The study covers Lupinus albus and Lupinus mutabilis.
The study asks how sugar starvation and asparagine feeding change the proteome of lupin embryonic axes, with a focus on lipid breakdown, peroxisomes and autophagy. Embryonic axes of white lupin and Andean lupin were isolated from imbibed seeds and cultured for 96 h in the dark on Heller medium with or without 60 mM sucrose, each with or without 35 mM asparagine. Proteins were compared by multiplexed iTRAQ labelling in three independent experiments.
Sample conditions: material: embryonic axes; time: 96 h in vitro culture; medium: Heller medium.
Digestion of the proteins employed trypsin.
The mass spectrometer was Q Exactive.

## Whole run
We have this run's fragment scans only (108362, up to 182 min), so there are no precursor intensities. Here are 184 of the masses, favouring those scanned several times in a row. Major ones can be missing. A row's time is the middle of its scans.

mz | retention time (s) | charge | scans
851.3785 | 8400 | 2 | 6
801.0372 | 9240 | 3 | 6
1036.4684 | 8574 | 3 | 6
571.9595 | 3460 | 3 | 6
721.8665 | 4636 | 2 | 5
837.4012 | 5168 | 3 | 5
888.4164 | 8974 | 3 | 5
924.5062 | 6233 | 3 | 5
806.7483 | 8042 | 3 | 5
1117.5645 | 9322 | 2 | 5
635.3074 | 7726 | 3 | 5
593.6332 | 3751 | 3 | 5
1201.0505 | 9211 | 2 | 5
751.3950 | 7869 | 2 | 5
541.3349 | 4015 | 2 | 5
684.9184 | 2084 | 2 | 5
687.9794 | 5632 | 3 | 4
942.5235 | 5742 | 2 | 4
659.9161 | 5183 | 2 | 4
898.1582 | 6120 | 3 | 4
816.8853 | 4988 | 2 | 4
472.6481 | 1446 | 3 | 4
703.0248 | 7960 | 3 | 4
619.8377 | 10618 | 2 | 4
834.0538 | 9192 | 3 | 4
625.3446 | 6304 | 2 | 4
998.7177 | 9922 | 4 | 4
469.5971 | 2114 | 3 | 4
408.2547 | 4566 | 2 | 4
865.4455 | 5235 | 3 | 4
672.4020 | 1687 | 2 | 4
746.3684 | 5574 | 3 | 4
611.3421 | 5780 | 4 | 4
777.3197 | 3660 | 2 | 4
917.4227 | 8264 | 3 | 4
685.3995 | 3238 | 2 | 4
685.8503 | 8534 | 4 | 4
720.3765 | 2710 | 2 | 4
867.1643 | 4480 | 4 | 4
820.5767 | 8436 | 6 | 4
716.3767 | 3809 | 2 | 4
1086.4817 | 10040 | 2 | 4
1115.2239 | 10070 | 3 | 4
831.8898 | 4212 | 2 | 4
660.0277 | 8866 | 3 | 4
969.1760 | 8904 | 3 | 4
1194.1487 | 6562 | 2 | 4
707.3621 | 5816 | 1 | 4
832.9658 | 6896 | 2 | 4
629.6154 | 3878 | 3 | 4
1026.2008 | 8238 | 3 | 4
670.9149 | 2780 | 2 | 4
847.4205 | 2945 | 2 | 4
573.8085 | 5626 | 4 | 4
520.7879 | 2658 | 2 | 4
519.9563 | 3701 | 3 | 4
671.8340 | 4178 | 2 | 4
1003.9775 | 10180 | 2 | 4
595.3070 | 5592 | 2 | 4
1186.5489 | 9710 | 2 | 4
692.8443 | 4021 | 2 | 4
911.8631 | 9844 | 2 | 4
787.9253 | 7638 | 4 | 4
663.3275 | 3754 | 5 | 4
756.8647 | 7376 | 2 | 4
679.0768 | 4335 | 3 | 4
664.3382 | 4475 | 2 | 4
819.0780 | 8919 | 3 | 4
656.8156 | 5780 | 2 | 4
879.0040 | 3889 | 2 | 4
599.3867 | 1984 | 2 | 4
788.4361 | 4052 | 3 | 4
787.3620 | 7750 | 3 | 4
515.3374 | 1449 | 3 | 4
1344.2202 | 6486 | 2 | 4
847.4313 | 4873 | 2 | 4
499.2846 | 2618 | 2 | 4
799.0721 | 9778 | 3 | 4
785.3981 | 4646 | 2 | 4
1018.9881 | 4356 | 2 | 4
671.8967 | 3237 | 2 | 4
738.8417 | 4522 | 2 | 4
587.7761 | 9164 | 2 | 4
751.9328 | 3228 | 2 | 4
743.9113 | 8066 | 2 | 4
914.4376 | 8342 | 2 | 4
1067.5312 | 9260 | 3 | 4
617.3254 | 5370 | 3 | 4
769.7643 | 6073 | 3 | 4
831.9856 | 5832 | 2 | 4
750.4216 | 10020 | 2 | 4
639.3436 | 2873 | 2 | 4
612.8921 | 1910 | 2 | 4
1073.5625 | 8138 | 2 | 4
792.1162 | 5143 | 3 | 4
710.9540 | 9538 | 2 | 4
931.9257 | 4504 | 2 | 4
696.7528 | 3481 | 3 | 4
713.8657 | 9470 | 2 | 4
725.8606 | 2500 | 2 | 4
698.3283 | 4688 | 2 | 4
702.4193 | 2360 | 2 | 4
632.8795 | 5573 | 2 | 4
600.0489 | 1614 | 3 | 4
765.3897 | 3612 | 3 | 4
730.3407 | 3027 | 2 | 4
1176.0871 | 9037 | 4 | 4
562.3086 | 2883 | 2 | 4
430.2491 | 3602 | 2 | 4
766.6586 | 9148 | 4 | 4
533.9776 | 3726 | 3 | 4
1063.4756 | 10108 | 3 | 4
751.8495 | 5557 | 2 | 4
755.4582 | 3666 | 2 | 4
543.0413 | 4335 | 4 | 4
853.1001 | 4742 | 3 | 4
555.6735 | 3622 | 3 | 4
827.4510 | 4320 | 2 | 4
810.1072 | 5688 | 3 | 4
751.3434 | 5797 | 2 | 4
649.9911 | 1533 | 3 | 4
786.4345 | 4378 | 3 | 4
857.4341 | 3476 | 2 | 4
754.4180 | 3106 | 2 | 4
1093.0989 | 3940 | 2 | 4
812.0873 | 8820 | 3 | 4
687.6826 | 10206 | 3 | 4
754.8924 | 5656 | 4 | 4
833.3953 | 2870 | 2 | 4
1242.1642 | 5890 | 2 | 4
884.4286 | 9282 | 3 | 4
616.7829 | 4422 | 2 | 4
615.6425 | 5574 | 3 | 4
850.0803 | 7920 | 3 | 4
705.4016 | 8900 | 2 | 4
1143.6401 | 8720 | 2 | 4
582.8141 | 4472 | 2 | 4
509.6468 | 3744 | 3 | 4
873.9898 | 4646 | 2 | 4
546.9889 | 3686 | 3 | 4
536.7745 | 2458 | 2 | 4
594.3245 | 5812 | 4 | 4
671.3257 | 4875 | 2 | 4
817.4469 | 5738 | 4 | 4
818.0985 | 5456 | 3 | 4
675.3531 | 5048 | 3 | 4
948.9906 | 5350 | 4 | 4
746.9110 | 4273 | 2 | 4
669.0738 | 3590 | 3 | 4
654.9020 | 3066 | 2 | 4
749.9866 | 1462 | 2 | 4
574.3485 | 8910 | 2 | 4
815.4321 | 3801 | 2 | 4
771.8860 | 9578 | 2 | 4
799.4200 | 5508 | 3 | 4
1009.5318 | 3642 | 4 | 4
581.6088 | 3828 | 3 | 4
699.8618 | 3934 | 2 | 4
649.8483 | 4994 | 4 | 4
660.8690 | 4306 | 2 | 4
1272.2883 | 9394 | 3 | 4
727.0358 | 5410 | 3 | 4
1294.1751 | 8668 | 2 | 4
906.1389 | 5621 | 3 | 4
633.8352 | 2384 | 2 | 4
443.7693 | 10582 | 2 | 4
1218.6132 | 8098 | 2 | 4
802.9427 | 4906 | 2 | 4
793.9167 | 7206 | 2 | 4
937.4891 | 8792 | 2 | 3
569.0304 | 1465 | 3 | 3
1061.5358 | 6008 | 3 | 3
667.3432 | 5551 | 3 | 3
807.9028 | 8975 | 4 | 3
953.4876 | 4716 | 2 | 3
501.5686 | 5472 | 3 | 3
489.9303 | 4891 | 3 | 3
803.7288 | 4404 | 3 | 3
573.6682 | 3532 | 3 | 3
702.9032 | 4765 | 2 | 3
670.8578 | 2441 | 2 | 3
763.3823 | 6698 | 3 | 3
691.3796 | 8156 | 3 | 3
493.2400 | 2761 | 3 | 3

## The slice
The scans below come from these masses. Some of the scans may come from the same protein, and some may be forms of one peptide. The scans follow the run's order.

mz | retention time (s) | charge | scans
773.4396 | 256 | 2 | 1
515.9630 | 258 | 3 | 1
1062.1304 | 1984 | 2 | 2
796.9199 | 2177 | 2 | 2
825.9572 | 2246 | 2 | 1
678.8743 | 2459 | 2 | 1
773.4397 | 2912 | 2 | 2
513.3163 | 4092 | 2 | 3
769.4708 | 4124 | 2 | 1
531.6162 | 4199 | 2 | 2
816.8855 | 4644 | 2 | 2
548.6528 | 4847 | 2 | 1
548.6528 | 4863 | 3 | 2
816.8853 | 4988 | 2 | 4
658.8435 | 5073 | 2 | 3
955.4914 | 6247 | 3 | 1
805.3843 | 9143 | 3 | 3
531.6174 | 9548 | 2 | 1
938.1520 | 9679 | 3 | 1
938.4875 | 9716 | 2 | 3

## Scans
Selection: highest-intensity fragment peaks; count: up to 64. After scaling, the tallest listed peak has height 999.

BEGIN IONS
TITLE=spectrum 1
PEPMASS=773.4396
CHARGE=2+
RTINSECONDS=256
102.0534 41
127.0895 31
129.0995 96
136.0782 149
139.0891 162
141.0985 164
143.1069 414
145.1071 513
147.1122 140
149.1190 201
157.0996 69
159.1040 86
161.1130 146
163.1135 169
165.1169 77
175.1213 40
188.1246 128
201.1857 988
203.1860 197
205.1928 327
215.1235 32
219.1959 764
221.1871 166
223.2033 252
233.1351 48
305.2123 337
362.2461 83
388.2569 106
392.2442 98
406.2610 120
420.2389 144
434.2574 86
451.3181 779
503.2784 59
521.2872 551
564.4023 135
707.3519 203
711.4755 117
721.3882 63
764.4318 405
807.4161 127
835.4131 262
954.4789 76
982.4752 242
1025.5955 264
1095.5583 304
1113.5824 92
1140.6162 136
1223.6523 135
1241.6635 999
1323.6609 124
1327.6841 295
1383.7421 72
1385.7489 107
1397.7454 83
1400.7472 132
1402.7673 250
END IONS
Annotated peaks: 102.0534 is immonium E, 305.2123 is cleaved tag, 406.2610 is b1, 451.3181 is y1, 503.2784 is b2-H2O, 521.2872 is b2, 564.4023 is y2, 707.3519 is b4, 711.4755 is y3, 764.4318 is parent-H2O++, 807.4161 is a5, 835.4131 is b5, 954.4789 is a6, 982.4752 is b6, 1025.5955 is y6, 1095.5583 is b7, 1140.6162 is y7
Best match: [iTRAQ8plex]-TDGEQFLK[iTRAQ8plex], 0.99

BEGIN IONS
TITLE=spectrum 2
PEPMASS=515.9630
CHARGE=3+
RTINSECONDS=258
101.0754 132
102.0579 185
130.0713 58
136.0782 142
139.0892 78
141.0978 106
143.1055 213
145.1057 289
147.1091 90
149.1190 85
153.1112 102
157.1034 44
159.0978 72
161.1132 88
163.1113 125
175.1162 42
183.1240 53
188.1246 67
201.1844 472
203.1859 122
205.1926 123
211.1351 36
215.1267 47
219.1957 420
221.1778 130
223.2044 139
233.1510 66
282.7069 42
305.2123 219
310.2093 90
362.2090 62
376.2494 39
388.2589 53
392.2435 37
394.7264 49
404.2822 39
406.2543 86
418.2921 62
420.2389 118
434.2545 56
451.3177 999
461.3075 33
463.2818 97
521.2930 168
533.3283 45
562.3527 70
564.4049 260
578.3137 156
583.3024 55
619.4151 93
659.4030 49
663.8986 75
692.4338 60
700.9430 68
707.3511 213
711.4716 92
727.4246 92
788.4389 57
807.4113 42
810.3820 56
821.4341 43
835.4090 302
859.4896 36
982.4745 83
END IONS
Same neutral mass as scan 1, at another charge and at about the same time. The peaks in common include scan 1's b1, b2, b4, b5, b6, y1, y2 and y3.
Annotated peaks: 282.7069 is y2++, 305.2123 is cleaved tag, 406.2543 is b1, 451.3177 is y1, 521.2930 is b2, 564.4049 is y2, 578.3137 is b3, 707.3511 is b4, 711.4716 is y3, 807.4113 is a5, 835.4090 is b5, 982.4745 is b6
Best match: [iTRAQ8plex]-TDGEQFLK[iTRAQ8plex], 0.99

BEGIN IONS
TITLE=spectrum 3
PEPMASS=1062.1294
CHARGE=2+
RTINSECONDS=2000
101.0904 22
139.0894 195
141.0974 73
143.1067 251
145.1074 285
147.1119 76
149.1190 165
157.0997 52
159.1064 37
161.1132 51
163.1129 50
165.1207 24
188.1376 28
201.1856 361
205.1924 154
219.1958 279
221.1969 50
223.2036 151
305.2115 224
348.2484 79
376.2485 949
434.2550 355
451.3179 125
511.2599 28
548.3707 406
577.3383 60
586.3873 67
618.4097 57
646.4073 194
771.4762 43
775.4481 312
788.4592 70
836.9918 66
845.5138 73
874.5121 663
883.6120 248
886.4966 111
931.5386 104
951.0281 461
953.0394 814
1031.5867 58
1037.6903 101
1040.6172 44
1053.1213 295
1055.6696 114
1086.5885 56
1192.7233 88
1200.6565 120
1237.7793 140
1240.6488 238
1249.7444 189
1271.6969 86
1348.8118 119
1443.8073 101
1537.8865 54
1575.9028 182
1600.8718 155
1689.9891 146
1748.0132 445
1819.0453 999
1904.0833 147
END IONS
Annotated peaks: 305.2115 is cleaved tag, 434.2550 is b1, 451.3179 is y1, 618.4097 is a3, 646.4073 is b3, 775.4481 is b4, 845.5138 is y10++, 874.5121 is b5, 883.6120 is y2, 931.5386 is b6, 1053.1213 is parent-H2O++, 1055.6696 is y4, 1192.7233 is y5, 1240.6488 is b9, 1249.7444 is y6, 1348.8118 is y7
Best match: [iTRAQ8plex]-ELVEVGHGDK[iTRAQ8plex]K[iTRAQ8plex], 0.90

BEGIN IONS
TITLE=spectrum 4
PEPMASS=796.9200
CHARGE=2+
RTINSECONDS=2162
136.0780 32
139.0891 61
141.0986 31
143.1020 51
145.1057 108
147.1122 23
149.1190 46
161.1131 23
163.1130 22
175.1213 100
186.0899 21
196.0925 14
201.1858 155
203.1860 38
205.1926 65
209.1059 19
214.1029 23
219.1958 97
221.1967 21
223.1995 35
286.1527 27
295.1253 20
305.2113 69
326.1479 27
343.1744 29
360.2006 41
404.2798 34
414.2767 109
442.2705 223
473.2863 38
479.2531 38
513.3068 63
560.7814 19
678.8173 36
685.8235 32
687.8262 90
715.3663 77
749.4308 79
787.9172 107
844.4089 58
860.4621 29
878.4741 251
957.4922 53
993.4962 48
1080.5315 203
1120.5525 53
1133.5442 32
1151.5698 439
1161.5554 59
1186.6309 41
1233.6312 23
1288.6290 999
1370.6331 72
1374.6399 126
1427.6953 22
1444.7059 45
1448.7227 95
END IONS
Annotated peaks: 136.0780 is immonium Y, 175.1213 is y1, 286.1527 is y2-NH3, 305.2113 is cleaved tag, 343.1744 is y3-NH3, 360.2006 is y3, 414.2767 is a1, 442.2705 is b1, 473.2863 is y4, 479.2531 is b6++, 513.3068 is b2, 560.7814 is b7++, 715.3663 is b4, 749.4308 is y6, 787.9172 is parent-H2O++, 844.4089 is b5, 860.4621 is y7-H2O, 878.4741 is y7, 957.4922 is b6, 993.4962 is y8, 1080.5315 is y9, 1120.5525 is b7, 1133.5442 is y10-H2O, 1151.5698 is y10, 1233.6312 is b8
Best match: [iTRAQ8plex]-HASDELYLGQR, 0.65; [iTRAQ8plex]-HASDEIYLGQR, 0.30
Mass alone cannot separate the I and L versions.

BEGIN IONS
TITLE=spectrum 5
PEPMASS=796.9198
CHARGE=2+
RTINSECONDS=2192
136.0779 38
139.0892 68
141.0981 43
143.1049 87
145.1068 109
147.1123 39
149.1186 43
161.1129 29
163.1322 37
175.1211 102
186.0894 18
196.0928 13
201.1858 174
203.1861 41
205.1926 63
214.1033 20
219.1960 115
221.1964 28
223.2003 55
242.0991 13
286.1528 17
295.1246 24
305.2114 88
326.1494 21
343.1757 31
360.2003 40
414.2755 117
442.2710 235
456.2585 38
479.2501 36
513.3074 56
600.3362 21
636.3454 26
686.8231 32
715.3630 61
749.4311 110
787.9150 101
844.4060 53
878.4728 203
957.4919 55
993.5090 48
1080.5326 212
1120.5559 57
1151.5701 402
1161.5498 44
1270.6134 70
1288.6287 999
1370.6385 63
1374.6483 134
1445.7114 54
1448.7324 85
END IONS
Annotated peaks: 136.0779 is immonium Y, 175.1211 is y1, 286.1528 is y2-NH3, 305.2114 is cleaved tag, 343.1757 is y3-NH3, 360.2003 is y3, 414.2755 is a1, 442.2710 is b1, 456.2585 is y4-NH3, 479.2501 is b6++, 513.3074 is b2, 600.3362 is b3, 636.3454 is y5, 715.3630 is b4, 749.4311 is y6, 787.9150 is parent-H2O++, 844.4060 is b5, 878.4728 is y7, 957.4919 is b6, 993.5090 is y8, 1080.5326 is y9, 1120.5559 is b7, 1151.5701 is y10
Best match: [iTRAQ8plex]-HASDELYLGQR, 0.65; [iTRAQ8plex]-HASDEIYLGQR, 0.30
Mass alone cannot separate the I and L versions.

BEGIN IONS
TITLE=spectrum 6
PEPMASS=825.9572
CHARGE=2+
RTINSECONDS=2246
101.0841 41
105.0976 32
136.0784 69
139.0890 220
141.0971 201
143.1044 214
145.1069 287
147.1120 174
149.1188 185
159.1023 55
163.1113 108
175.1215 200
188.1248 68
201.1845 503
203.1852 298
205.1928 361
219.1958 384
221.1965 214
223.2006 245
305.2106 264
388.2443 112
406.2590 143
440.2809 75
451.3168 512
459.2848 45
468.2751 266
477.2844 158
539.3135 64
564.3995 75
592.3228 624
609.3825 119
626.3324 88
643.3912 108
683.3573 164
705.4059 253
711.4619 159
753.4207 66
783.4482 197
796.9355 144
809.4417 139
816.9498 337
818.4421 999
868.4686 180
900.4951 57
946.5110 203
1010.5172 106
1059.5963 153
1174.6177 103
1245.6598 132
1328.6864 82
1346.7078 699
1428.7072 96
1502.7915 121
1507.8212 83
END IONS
Annotated peaks: 305.2106 is cleaved tag, 406.2590 is b1, 451.3168 is y1, 459.2848 is b2-H2O, 592.3228 is b3, 609.3825 is y3, 705.4059 is b4, 783.4482 is y5, 816.9498 is parent-H2O++, 868.4686 is b5, 946.5110 is y6, 1059.5963 is y7, 1174.6177 is y8, 1245.6598 is y9
Best match: [iTRAQ8plex]-TADIYSSGTK[iTRAQ8plex], 0.99

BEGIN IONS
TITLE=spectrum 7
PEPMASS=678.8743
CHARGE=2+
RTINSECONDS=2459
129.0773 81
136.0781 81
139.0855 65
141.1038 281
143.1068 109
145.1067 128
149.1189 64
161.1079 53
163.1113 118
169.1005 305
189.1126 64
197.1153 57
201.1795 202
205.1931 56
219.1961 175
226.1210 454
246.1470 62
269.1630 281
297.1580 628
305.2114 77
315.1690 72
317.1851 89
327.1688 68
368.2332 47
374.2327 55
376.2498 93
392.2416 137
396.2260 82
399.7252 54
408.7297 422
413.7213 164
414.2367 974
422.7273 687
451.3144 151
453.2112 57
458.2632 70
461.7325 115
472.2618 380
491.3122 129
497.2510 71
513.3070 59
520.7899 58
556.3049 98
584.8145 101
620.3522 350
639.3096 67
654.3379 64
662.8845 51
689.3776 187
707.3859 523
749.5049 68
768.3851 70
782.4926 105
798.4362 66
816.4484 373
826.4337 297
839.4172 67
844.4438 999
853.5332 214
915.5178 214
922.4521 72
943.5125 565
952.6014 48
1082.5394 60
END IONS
Annotated peaks: 246.1470 is y3, 305.2114 is cleaved tag, 317.1851 is y4, 392.2416 is b1, 413.7213 is b5-H2O++, 414.2367 is y5, 422.7273 is b5++, 453.2112 is internal-VESH, 472.2618 is b6++, 491.3122 is b2, 513.3070 is y6, 520.7899 is b7++, 556.3049 is b8++, 584.8145 is b9++, 620.3522 is b3, 689.3776 is b4-H2O, 707.3859 is b4, 816.4484 is a5, 826.4337 is b5-H2O, 844.4438 is b5, 915.5178 is a6, 943.5125 is b6
Best match: [iTRAQ8plex]-SVESHVPAGAV, 0.99

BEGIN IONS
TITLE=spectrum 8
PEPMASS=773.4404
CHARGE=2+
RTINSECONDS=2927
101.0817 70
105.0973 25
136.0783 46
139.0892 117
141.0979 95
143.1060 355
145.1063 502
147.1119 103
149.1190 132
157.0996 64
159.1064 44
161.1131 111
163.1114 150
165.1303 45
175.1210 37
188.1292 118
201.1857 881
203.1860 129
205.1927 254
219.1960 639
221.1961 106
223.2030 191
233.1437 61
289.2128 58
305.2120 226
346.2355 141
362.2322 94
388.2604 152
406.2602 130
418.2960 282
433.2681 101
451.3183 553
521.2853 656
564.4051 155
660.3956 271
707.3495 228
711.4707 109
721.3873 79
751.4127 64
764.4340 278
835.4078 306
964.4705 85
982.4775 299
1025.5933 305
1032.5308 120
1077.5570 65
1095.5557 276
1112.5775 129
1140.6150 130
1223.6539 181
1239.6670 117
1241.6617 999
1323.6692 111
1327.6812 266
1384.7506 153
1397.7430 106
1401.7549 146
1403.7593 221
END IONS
The same neutral mass as scan 2, at another charge, but 44 min later. Shared peaks include scan 2's b1, b2, b4, b5, b6, y1, y2 and y3.
Annotated peaks: 305.2120 is cleaved tag, 406.2602 is b1, 451.3183 is y1, 521.2853 is b2, 564.4051 is y2, 707.3495 is b4, 711.4707 is y3, 764.4340 is parent-H2O++, 835.4078 is b5, 964.4705 is b6-H2O, 982.4775 is b6, 1025.5933 is y6, 1077.5570 is b7-H2O, 1095.5557 is b7, 1140.6150 is y7
Best match: [iTRAQ8plex]-TDGEQFLK[iTRAQ8plex], 0.99

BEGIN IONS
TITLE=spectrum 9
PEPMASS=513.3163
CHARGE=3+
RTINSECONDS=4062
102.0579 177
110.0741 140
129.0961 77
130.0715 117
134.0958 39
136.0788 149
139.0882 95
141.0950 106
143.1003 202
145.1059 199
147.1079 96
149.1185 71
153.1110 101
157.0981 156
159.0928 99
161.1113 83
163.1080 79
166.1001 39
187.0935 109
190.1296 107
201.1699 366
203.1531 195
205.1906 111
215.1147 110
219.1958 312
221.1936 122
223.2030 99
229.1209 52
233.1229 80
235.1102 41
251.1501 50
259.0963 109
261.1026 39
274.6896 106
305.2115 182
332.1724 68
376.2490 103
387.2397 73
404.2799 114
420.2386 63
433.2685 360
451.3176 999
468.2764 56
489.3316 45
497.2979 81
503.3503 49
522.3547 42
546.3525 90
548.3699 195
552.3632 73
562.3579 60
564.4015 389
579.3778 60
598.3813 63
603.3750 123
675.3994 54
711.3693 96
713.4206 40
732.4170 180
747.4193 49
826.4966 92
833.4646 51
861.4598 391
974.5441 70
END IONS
Annotated peaks: 305.2115 is cleaved tag, 433.2685 is b1, 451.3176 is y1, 546.3525 is b2, 564.4015 is y2, 603.3750 is b3, 732.4170 is b4, 833.4646 is a5, 861.4598 is b5, 974.5441 is b6
Best match: [iTRAQ8plex]-QLGEEILK[iTRAQ8plex], 0.99

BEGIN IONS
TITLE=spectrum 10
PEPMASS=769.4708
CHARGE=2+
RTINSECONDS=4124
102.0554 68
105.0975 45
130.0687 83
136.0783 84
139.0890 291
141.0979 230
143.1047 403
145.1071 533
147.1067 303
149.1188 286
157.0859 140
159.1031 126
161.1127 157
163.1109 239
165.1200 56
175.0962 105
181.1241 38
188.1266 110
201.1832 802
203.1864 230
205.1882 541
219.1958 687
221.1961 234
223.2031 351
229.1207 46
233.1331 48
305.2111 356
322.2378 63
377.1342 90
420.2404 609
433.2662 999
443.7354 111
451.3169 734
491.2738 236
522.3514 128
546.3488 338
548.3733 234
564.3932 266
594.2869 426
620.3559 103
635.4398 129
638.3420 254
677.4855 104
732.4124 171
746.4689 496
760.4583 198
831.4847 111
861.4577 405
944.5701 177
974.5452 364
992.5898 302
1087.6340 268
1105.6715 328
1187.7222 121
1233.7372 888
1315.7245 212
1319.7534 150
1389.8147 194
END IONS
The same neutral mass as scan 9, in a different charge state. Recurring here: that scan's b1, b2, b4, b5, b6, y1 and y2.
Annotated peaks: 102.0554 is immonium E, 305.2111 is cleaved tag, 433.2662 is b1, 451.3169 is y1, 546.3488 is b2, 564.3932 is y2, 677.4855 is y3, 732.4124 is b4, 760.4583 is parent-H2O++, 861.4577 is b5, 974.5452 is b6, 992.5898 is y6, 1087.6340 is b7, 1105.6715 is y7
Best match: [iTRAQ8plex]-QLGEEILK[iTRAQ8plex], 0.99

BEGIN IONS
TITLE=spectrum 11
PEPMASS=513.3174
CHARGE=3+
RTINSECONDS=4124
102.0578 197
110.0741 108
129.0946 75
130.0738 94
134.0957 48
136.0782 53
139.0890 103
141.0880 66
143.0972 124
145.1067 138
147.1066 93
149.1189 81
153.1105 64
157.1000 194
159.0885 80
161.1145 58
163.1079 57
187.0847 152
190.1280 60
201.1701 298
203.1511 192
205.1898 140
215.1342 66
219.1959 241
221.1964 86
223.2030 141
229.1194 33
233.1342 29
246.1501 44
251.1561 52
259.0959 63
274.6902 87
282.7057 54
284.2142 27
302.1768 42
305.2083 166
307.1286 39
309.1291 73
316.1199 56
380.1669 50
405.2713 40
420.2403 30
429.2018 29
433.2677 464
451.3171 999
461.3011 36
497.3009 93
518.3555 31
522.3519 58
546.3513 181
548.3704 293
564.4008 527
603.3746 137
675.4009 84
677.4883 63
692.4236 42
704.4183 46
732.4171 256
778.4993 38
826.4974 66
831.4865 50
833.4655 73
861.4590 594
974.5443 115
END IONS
Same precursor as scan 9. The peaks in common include that scan's b1, b2, b3, b4, b5, b6, y1 and y2.
Annotated peaks: 282.7057 is y2++, 405.2713 is a1, 433.2677 is b1, 451.3171 is y1, 518.3555 is a2, 546.3513 is b2, 564.4008 is y2, 603.3746 is b3, 677.4883 is y3, 704.4183 is a4, 732.4171 is b4, 833.4655 is a5, 861.4590 is b5, 974.5443 is b6
Best match: [iTRAQ8plex]-QLGEEILK[iTRAQ8plex], 0.99

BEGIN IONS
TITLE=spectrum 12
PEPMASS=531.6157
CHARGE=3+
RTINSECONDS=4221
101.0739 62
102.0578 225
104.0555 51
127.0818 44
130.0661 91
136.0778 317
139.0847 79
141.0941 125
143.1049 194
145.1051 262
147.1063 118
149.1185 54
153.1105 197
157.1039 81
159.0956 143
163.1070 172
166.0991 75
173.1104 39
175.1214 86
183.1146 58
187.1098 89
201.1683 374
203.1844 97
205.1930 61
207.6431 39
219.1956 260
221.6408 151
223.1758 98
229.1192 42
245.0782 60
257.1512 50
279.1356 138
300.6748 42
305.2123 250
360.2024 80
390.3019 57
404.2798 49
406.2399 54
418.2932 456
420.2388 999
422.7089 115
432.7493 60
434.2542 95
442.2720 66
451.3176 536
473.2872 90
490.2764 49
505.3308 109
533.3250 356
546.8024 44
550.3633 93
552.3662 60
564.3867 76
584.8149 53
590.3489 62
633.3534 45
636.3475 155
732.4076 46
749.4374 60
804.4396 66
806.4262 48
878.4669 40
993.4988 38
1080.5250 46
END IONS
Annotated peaks: 136.0778 is immonium Y, 175.1214 is y1, 221.6408 is b1++, 300.6748 is b3++, 305.2123 is cleaved tag, 360.2024 is y3, 422.7089 is b5++, 442.2720 is b1, 473.2872 is y4, 636.3475 is y5, 732.4076 is y6-NH3, 749.4374 is y6, 878.4669 is y7, 993.4988 is y8, 1080.5250 is y9
Best match: [iTRAQ8plex]-HASDELYLGQR, 0.65; [iTRAQ8plex]-HASDEIYLGQR, 0.30
Mass alone cannot separate the I and L versions.

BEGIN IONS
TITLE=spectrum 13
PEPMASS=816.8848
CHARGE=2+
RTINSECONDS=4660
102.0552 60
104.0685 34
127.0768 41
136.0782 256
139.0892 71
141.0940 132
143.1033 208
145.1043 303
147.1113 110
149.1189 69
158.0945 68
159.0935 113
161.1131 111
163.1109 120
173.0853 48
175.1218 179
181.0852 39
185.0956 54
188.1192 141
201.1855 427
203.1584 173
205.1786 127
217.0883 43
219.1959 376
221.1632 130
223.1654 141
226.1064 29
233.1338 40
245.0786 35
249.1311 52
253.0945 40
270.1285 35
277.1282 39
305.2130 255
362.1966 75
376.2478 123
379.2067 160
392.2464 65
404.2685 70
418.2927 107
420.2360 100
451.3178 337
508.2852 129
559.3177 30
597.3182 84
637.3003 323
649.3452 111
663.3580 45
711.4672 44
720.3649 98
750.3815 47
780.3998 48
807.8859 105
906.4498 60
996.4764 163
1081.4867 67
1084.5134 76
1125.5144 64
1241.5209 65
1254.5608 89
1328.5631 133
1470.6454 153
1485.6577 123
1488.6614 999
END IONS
Annotated peaks: 102.0552 is immonium E, 158.0945 is y1-NH3, 159.0935 is immonium W, 175.1218 is y1, 305.2130 is cleaved tag, 379.2067 is y3, 392.2464 is b1, 637.3003 is y5, 780.3998 is b4, 807.8859 is parent-H2O++, 996.4764 is b6, 1125.5144 is b7, 1241.5209 is y10, 1254.5608 is b8
Best match: [iTRAQ8plex]-SAWMTDEEFGR, 0.99

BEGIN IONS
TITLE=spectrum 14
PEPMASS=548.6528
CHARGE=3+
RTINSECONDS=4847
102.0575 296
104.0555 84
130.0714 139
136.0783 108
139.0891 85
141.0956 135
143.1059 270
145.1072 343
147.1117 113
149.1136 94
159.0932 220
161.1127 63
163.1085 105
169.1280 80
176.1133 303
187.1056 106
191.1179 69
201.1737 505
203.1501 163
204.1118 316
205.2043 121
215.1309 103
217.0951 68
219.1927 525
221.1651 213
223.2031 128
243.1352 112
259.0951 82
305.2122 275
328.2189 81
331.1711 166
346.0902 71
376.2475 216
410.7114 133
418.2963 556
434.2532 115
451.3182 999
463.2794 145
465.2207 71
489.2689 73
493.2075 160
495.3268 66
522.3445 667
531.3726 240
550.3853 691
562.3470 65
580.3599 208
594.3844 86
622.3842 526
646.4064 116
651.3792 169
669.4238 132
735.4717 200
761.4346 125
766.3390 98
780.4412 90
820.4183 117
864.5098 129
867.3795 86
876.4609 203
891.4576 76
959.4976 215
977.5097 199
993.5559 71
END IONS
Annotated peaks: 305.2122 is cleaved tag, 376.2475 is b1, 451.3182 is y1, 489.2689 is internal-FVLE, 495.3268 is a2, 562.3470 is y2-H2O, 580.3599 is y2, 594.3844 is a3, 622.3842 is b3, 735.4717 is b4, 780.4412 is y4, 864.5098 is b5, 993.5559 is b6
Best match: [iTRAQ8plex]-AFVLEEAEK[iTRAQ8plex], 0.99

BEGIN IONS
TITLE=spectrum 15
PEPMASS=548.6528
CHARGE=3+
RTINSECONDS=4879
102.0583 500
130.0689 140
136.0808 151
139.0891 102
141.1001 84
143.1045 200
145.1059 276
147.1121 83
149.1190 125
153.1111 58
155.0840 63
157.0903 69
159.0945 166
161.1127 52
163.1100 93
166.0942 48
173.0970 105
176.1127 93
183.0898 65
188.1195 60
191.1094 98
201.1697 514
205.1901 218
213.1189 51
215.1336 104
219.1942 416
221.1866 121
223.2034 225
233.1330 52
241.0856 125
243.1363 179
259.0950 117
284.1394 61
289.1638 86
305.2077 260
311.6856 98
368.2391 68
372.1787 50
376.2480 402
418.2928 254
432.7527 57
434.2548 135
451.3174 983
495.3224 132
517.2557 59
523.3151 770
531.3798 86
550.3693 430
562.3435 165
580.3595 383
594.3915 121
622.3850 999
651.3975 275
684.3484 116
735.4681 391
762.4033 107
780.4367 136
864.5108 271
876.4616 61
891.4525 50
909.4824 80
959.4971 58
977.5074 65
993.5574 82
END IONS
The same precursor as scan 14. Recurring here: scan 14's b1, b3, b4, b5, b6, y1, y2 and y4.
Annotated peaks: 372.1787 is internal-LEE, 376.2480 is b1, 451.3174 is y1, 495.3224 is a2, 523.3151 is b2, 562.3435 is y2-H2O, 580.3595 is y2, 594.3915 is a3, 622.3850 is b3, 651.3975 is y3, 735.4681 is b4, 780.4367 is y4, 864.5108 is b5, 909.4824 is y5, 993.5574 is b6
Best match: [iTRAQ8plex]-AFVLEEAEK[iTRAQ8plex], 0.99

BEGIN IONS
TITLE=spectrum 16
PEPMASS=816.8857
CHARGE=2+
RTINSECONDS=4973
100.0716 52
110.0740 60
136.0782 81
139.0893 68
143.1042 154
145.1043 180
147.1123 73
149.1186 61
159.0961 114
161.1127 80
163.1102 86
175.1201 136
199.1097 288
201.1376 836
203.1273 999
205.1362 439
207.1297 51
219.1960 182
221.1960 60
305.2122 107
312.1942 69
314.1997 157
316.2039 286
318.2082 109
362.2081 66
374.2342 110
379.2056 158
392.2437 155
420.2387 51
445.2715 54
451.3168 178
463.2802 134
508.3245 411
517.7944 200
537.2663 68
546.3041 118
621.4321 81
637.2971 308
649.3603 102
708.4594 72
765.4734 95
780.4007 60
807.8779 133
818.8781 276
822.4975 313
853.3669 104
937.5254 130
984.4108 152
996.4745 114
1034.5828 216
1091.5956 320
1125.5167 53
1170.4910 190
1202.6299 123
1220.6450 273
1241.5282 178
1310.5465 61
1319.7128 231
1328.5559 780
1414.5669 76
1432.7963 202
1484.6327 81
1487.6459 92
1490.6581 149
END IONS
The same precursor as scan 13, but 5 min later. The peaks in common include scan 13's b1, b4, b6, b7, y1, y3, y5 and y10.
Annotated peaks: 175.1201 is y1, 305.2122 is cleaved tag, 379.2056 is y3, 392.2437 is b1, 445.2715 is b2-H2O, 463.2802 is b2, 637.2971 is y5, 649.3603 is b3, 780.4007 is b4, 807.8779 is parent-H2O++, 853.3669 is y7, 984.4108 is y8, 996.4745 is b6, 1125.5167 is b7, 1170.4910 is y9, 1241.5282 is y10
Best match: [iTRAQ8plex]-SAWMTDEEFGR, 0.99

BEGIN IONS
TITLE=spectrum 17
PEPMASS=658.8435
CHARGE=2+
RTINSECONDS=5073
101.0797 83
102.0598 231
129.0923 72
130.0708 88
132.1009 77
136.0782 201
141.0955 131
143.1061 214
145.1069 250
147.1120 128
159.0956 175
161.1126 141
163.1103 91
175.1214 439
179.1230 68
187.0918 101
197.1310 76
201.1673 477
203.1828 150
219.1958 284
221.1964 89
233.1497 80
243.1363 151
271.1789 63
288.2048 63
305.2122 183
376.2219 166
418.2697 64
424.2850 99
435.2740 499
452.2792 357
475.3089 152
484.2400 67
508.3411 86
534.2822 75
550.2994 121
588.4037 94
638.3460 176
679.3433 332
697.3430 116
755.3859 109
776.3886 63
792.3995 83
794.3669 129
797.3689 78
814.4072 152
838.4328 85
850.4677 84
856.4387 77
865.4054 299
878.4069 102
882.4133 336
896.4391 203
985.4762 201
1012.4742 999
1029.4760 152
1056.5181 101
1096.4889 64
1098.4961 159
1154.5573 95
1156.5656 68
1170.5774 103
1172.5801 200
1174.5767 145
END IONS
Annotated peaks: 175.1214 is y1, 271.1789 is y2-NH3, 288.2048 is y2, 305.2122 is cleaved tag, 424.2850 is a1, 435.2740 is y3, 452.2792 is b1, 550.2994 is y4, 638.3460 is b3, 679.3433 is y5, 794.3669 is y6, 865.4054 is y7, 882.4133 is b5, 1012.4742 is b6-NH3, 1029.4760 is b6
Best match: [iTRAQ8plex]-FADEN[Deamidated]FIR, 0.99

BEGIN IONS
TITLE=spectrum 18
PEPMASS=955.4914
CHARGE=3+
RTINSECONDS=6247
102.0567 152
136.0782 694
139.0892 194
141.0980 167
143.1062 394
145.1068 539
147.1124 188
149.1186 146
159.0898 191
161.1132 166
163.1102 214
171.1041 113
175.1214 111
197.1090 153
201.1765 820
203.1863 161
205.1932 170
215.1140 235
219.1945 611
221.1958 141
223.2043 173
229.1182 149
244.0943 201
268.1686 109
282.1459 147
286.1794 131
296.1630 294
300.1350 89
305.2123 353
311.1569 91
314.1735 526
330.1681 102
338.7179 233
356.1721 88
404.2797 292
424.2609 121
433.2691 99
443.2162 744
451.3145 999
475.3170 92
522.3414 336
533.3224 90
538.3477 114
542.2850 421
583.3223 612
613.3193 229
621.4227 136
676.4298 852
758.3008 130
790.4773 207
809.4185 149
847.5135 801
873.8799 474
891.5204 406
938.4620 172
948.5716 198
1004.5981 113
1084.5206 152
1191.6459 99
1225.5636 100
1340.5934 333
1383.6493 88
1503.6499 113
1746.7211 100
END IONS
Annotated peaks: 136.0782 is immonium Y, 305.2123 is cleaved tag, 338.7179 is y3++, 451.3145 is y1, 583.3223 is b2, 676.4298 is y3, 790.4773 is y4, 809.4185 is b4, 891.5204 is y5, 938.4620 is b5, 1004.5981 is y6, 1340.5934 is b9, 1503.6499 is b10, 1746.7211 is b12
Best match: [iTRAQ8plex]-FMPEEGTDEYNELITNPQK[iTRAQ8plex] at M+1, 0.90

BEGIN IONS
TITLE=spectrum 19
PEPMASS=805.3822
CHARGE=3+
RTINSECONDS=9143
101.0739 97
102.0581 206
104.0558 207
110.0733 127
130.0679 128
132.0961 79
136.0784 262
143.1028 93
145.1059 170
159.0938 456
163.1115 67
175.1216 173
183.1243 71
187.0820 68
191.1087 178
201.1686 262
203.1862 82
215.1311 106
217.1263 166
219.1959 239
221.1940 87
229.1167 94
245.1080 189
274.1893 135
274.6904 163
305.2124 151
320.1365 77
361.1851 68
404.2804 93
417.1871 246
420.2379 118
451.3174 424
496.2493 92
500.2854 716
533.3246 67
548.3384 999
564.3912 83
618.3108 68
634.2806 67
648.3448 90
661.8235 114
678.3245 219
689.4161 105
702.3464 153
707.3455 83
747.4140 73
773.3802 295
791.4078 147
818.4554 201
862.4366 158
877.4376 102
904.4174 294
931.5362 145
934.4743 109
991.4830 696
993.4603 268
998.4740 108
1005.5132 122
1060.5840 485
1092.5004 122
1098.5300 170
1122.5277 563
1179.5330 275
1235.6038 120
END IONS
Annotated peaks: 104.0558 is immonium M, 175.1216 is y1, 274.1893 is y2, 305.2124 is cleaved tag, 500.2854 is y4, 533.3246 is b2, 648.3448 is b3, 747.4140 is b4, 862.4366 is b5, 904.4174 is y8, 991.4830 is b6, 1092.5004 is y10, 1122.5277 is b7, 1179.5330 is y11, 1235.6038 is b8
Best match: [iTRAQ8plex]-LDDVDEMISSTM[Oxidation]AADPQ[Deamidated]VR, 0.95

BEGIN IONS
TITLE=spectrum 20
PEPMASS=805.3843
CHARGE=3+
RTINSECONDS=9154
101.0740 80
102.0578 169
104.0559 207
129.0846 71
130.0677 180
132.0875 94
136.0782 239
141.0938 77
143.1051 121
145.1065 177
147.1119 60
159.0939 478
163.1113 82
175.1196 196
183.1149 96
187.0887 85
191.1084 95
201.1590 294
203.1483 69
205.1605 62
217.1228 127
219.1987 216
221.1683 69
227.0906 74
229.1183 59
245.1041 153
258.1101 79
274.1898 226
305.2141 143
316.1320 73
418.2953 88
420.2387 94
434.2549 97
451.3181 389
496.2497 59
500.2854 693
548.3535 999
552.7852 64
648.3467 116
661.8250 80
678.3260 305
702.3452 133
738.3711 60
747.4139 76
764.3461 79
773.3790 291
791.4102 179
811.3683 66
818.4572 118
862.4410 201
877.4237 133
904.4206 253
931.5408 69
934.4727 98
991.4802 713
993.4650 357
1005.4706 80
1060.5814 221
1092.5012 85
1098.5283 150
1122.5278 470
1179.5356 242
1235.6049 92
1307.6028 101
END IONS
The same precursor as scan 19 and at about the same time. Shared peaks include scan 19's b7, b8, y1, y2, y4, y8, y10 and y11.
Annotated peaks: 129.0846 is y2-NH3++, 175.1196 is y1, 258.1101 is internal-AAD, 274.1898 is y2, 305.2141 is cleaved tag, 418.2953 is b1, 500.2854 is y4, 648.3467 is b3, 747.4139 is b4, 862.4410 is b5, 904.4206 is y8, 991.4802 is b6, 1005.4706 is y9, 1092.5012 is y10, 1122.5278 is b7, 1179.5356 is y11, 1235.6049 is b8
Best match: [iTRAQ8plex]-LDDVDEMISSTM[Oxidation]AADPQ[Deamidated]VR, 0.85; [iTRAQ8plex]-LDDVDEMISSTMAADP[Oxidation]Q[Deamidated]VR, 0.10
The fragments leave the site open.

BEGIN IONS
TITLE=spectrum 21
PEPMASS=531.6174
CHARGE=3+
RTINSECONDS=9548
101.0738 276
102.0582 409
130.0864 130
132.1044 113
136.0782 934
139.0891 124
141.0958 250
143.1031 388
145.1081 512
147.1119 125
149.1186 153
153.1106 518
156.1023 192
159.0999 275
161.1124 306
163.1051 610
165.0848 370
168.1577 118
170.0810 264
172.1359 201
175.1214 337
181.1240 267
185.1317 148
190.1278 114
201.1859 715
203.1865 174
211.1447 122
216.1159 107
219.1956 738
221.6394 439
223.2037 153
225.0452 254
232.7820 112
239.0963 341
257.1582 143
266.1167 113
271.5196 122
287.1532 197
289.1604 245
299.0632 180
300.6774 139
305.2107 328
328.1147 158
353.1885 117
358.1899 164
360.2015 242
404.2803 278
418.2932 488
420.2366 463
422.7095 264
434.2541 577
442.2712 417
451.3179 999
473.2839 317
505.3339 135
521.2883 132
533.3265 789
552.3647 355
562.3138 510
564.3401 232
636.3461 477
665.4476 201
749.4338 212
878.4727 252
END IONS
Annotated peaks: 136.0782 is immonium Y, 175.1214 is y1, 221.6394 is b1++, 257.1582 is b2++, 300.6774 is b3++, 305.2107 is cleaved tag, 358.1899 is b4++, 360.2015 is y3, 422.7095 is b5++, 442.2712 is b1, 473.2839 is y4, 636.3461 is y5, 749.4338 is y6, 878.4727 is y7
Best match: [iTRAQ8plex]-HASDELYLGQR, 0.65; [iTRAQ8plex]-HASDEIYLGQR, 0.30
Mass alone cannot separate the I and L versions.

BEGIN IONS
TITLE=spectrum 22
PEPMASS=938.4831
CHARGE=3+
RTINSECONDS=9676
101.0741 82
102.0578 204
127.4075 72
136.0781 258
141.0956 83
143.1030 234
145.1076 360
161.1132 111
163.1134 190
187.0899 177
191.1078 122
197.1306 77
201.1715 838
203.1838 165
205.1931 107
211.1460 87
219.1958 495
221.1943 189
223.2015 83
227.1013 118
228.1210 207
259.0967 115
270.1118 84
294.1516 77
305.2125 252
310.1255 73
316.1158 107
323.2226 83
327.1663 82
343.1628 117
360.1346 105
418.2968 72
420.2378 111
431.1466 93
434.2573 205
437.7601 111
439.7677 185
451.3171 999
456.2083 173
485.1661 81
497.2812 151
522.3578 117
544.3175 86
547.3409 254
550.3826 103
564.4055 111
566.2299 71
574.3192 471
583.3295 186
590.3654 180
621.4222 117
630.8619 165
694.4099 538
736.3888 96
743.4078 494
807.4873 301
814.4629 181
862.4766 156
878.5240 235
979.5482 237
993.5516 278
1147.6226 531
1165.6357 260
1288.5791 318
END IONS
Annotated peaks: 136.0781 is immonium Y, 305.2125 is cleaved tag, 316.1158 is internal-DEA, 434.2573 is b1, 451.3171 is y1, 547.3409 is b2, 694.4099 is b3, 807.4873 is b4, 814.4629 is y4, 878.5240 is b5, 993.5516 is b6, 1147.6226 is b8-H2O, 1165.6357 is b8, 1288.5791 is y8
Best match: [iTRAQ8plex]-ELFLADATLFVDDDEAYEK[iTRAQ8plex] at M+1, 0.99

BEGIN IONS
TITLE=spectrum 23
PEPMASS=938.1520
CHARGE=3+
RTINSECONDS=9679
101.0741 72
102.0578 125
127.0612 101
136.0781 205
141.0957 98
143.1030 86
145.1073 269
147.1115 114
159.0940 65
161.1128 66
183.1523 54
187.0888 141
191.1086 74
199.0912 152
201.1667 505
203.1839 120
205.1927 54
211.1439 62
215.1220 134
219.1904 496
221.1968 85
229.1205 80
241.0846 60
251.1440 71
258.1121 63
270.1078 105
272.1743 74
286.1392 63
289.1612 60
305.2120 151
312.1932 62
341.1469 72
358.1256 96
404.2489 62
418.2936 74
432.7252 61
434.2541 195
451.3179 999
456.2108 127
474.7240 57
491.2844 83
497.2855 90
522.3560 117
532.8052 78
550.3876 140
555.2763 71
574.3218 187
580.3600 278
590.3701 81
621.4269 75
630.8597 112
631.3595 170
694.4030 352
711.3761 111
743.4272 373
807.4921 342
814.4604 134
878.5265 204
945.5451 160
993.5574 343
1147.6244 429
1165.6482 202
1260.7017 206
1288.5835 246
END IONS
Annotated peaks: 136.0781 is immonium Y, 305.2120 is cleaved tag, 434.2541 is b1, 451.3179 is y1, 580.3600 is y2, 694.4030 is b3, 743.4272 is y3, 807.4921 is b4, 814.4604 is y4, 878.5265 is b5, 993.5574 is b6, 1147.6244 is b8-H2O, 1165.6482 is b8, 1260.7017 is b9-H2O, 1288.5835 is y8
Best match: [iTRAQ8plex]-ELFLADATLFVDDDEAYEK[iTRAQ8plex], 0.99

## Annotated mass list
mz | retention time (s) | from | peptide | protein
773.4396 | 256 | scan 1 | [iTRAQ8plex]-TDGEQFLK[iTRAQ8plex] | Lipoxygenase (A0A6A4NDH5)
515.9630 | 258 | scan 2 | [iTRAQ8plex]-TDGEQFLK[iTRAQ8plex] | Lipoxygenase (A0A6A4NDH5)
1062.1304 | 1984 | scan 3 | [iTRAQ8plex]-ELVEVGHGDK[iTRAQ8plex]K[iTRAQ8plex] | Lipoxygenase (A0AAV1WH76)
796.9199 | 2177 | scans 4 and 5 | [iTRAQ8plex]-HASDELYLGQR (I or L uncertain) | Lipoxygenase (A0A6A4NDH5)
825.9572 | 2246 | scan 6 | [iTRAQ8plex]-TADIYSSGTK[iTRAQ8plex] | 3-isopropylmalate dehydrogenase (A0A6A4PGD1)
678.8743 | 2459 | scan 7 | [iTRAQ8plex]-SVESHVPAGAV | 3-isopropylmalate dehydrogenase (A0A6A4PGD1)
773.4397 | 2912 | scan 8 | [iTRAQ8plex]-TDGEQFLK[iTRAQ8plex] | Lipoxygenase (A0A6A4NDH5)
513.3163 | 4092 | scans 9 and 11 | [iTRAQ8plex]-QLGEEILK[iTRAQ8plex] | 3-isopropylmalate dehydrogenase (A0A6A4PGD1)
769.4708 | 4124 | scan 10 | [iTRAQ8plex]-QLGEEILK[iTRAQ8plex] | 3-isopropylmalate dehydrogenase (A0A6A4PGD1)
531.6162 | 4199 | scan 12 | [iTRAQ8plex]-HASDELYLGQR (I or L uncertain) | Lipoxygenase (A0A6A4NDH5)
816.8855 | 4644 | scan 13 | [iTRAQ8plex]-SAWMTDEEFGR | Lipoxygenase (A0A6A4NDH5)
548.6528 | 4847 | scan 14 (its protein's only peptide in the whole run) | [iTRAQ8plex]-AFVLEEAEK[iTRAQ8plex] | Putative thioredoxin-like protein (A0A6A4NEM8) (rests on one peptide)
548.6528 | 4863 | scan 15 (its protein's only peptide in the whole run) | [iTRAQ8plex]-AFVLEEAEK[iTRAQ8plex] | Putative thioredoxin-like protein (A0A6A4NEM8) (rests on one peptide)
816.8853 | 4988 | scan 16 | [iTRAQ8plex]-SAWMTDEEFGR | Lipoxygenase (A0A6A4NDH5)
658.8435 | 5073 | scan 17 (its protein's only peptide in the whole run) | [iTRAQ8plex]-FADEN[Deamidated]FIR | Peptidyl-prolyl cis-trans isomerase (A0AAV1W4G3) (rests on one peptide)
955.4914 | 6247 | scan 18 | [iTRAQ8plex]-FMPEEGTDEYNELITNPQK[iTRAQ8plex] at M+1 | Lipoxygenase (A0A6A4NDH5)
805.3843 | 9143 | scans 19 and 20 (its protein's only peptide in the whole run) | [iTRAQ8plex]-LDDVDEMISSTM[Oxidation]AADPQ[Deamidated]VR | Uncharacterized protein (A0AAV1XXE7) (rests on one peptide)
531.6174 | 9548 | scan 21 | [iTRAQ8plex]-HASDELYLGQR (I or L uncertain) | Lipoxygenase (A0A6A4NDH5)
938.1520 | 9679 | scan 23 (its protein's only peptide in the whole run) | [iTRAQ8plex]-ELFLADATLFVDDDEAYEK[iTRAQ8plex] | C3H1-type domain-containing protein (A0AAV1X6Z0) (rests on one peptide)
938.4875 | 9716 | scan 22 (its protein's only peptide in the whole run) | [iTRAQ8plex]-ELFLADATLFVDDDEAYEK[iTRAQ8plex] at M+1 | C3H1-type domain-containing protein (A0AAV1X6Z0) (rests on one peptide)

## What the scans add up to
- Scans 1, 2, 4, 5, 8, 12, 13, 16, 18 and 21: 4 peptides of Lipoxygenase (Lalb_Chr25g0281001, A0A6A4NDH5, Lupinus albus). These scans cover residues 336-343, 355-365, 732-750 and 775-785 of its 856 residues.
- Scans 6, 7, 9, 10 and 11: 3 peptides of 3-isopropylmalate dehydrogenase (Lalb_Chr14g0373941, A0A6A4PGD1, Lupinus albus). These scans cover residues 374-383 and 389-407 of its 407 residues.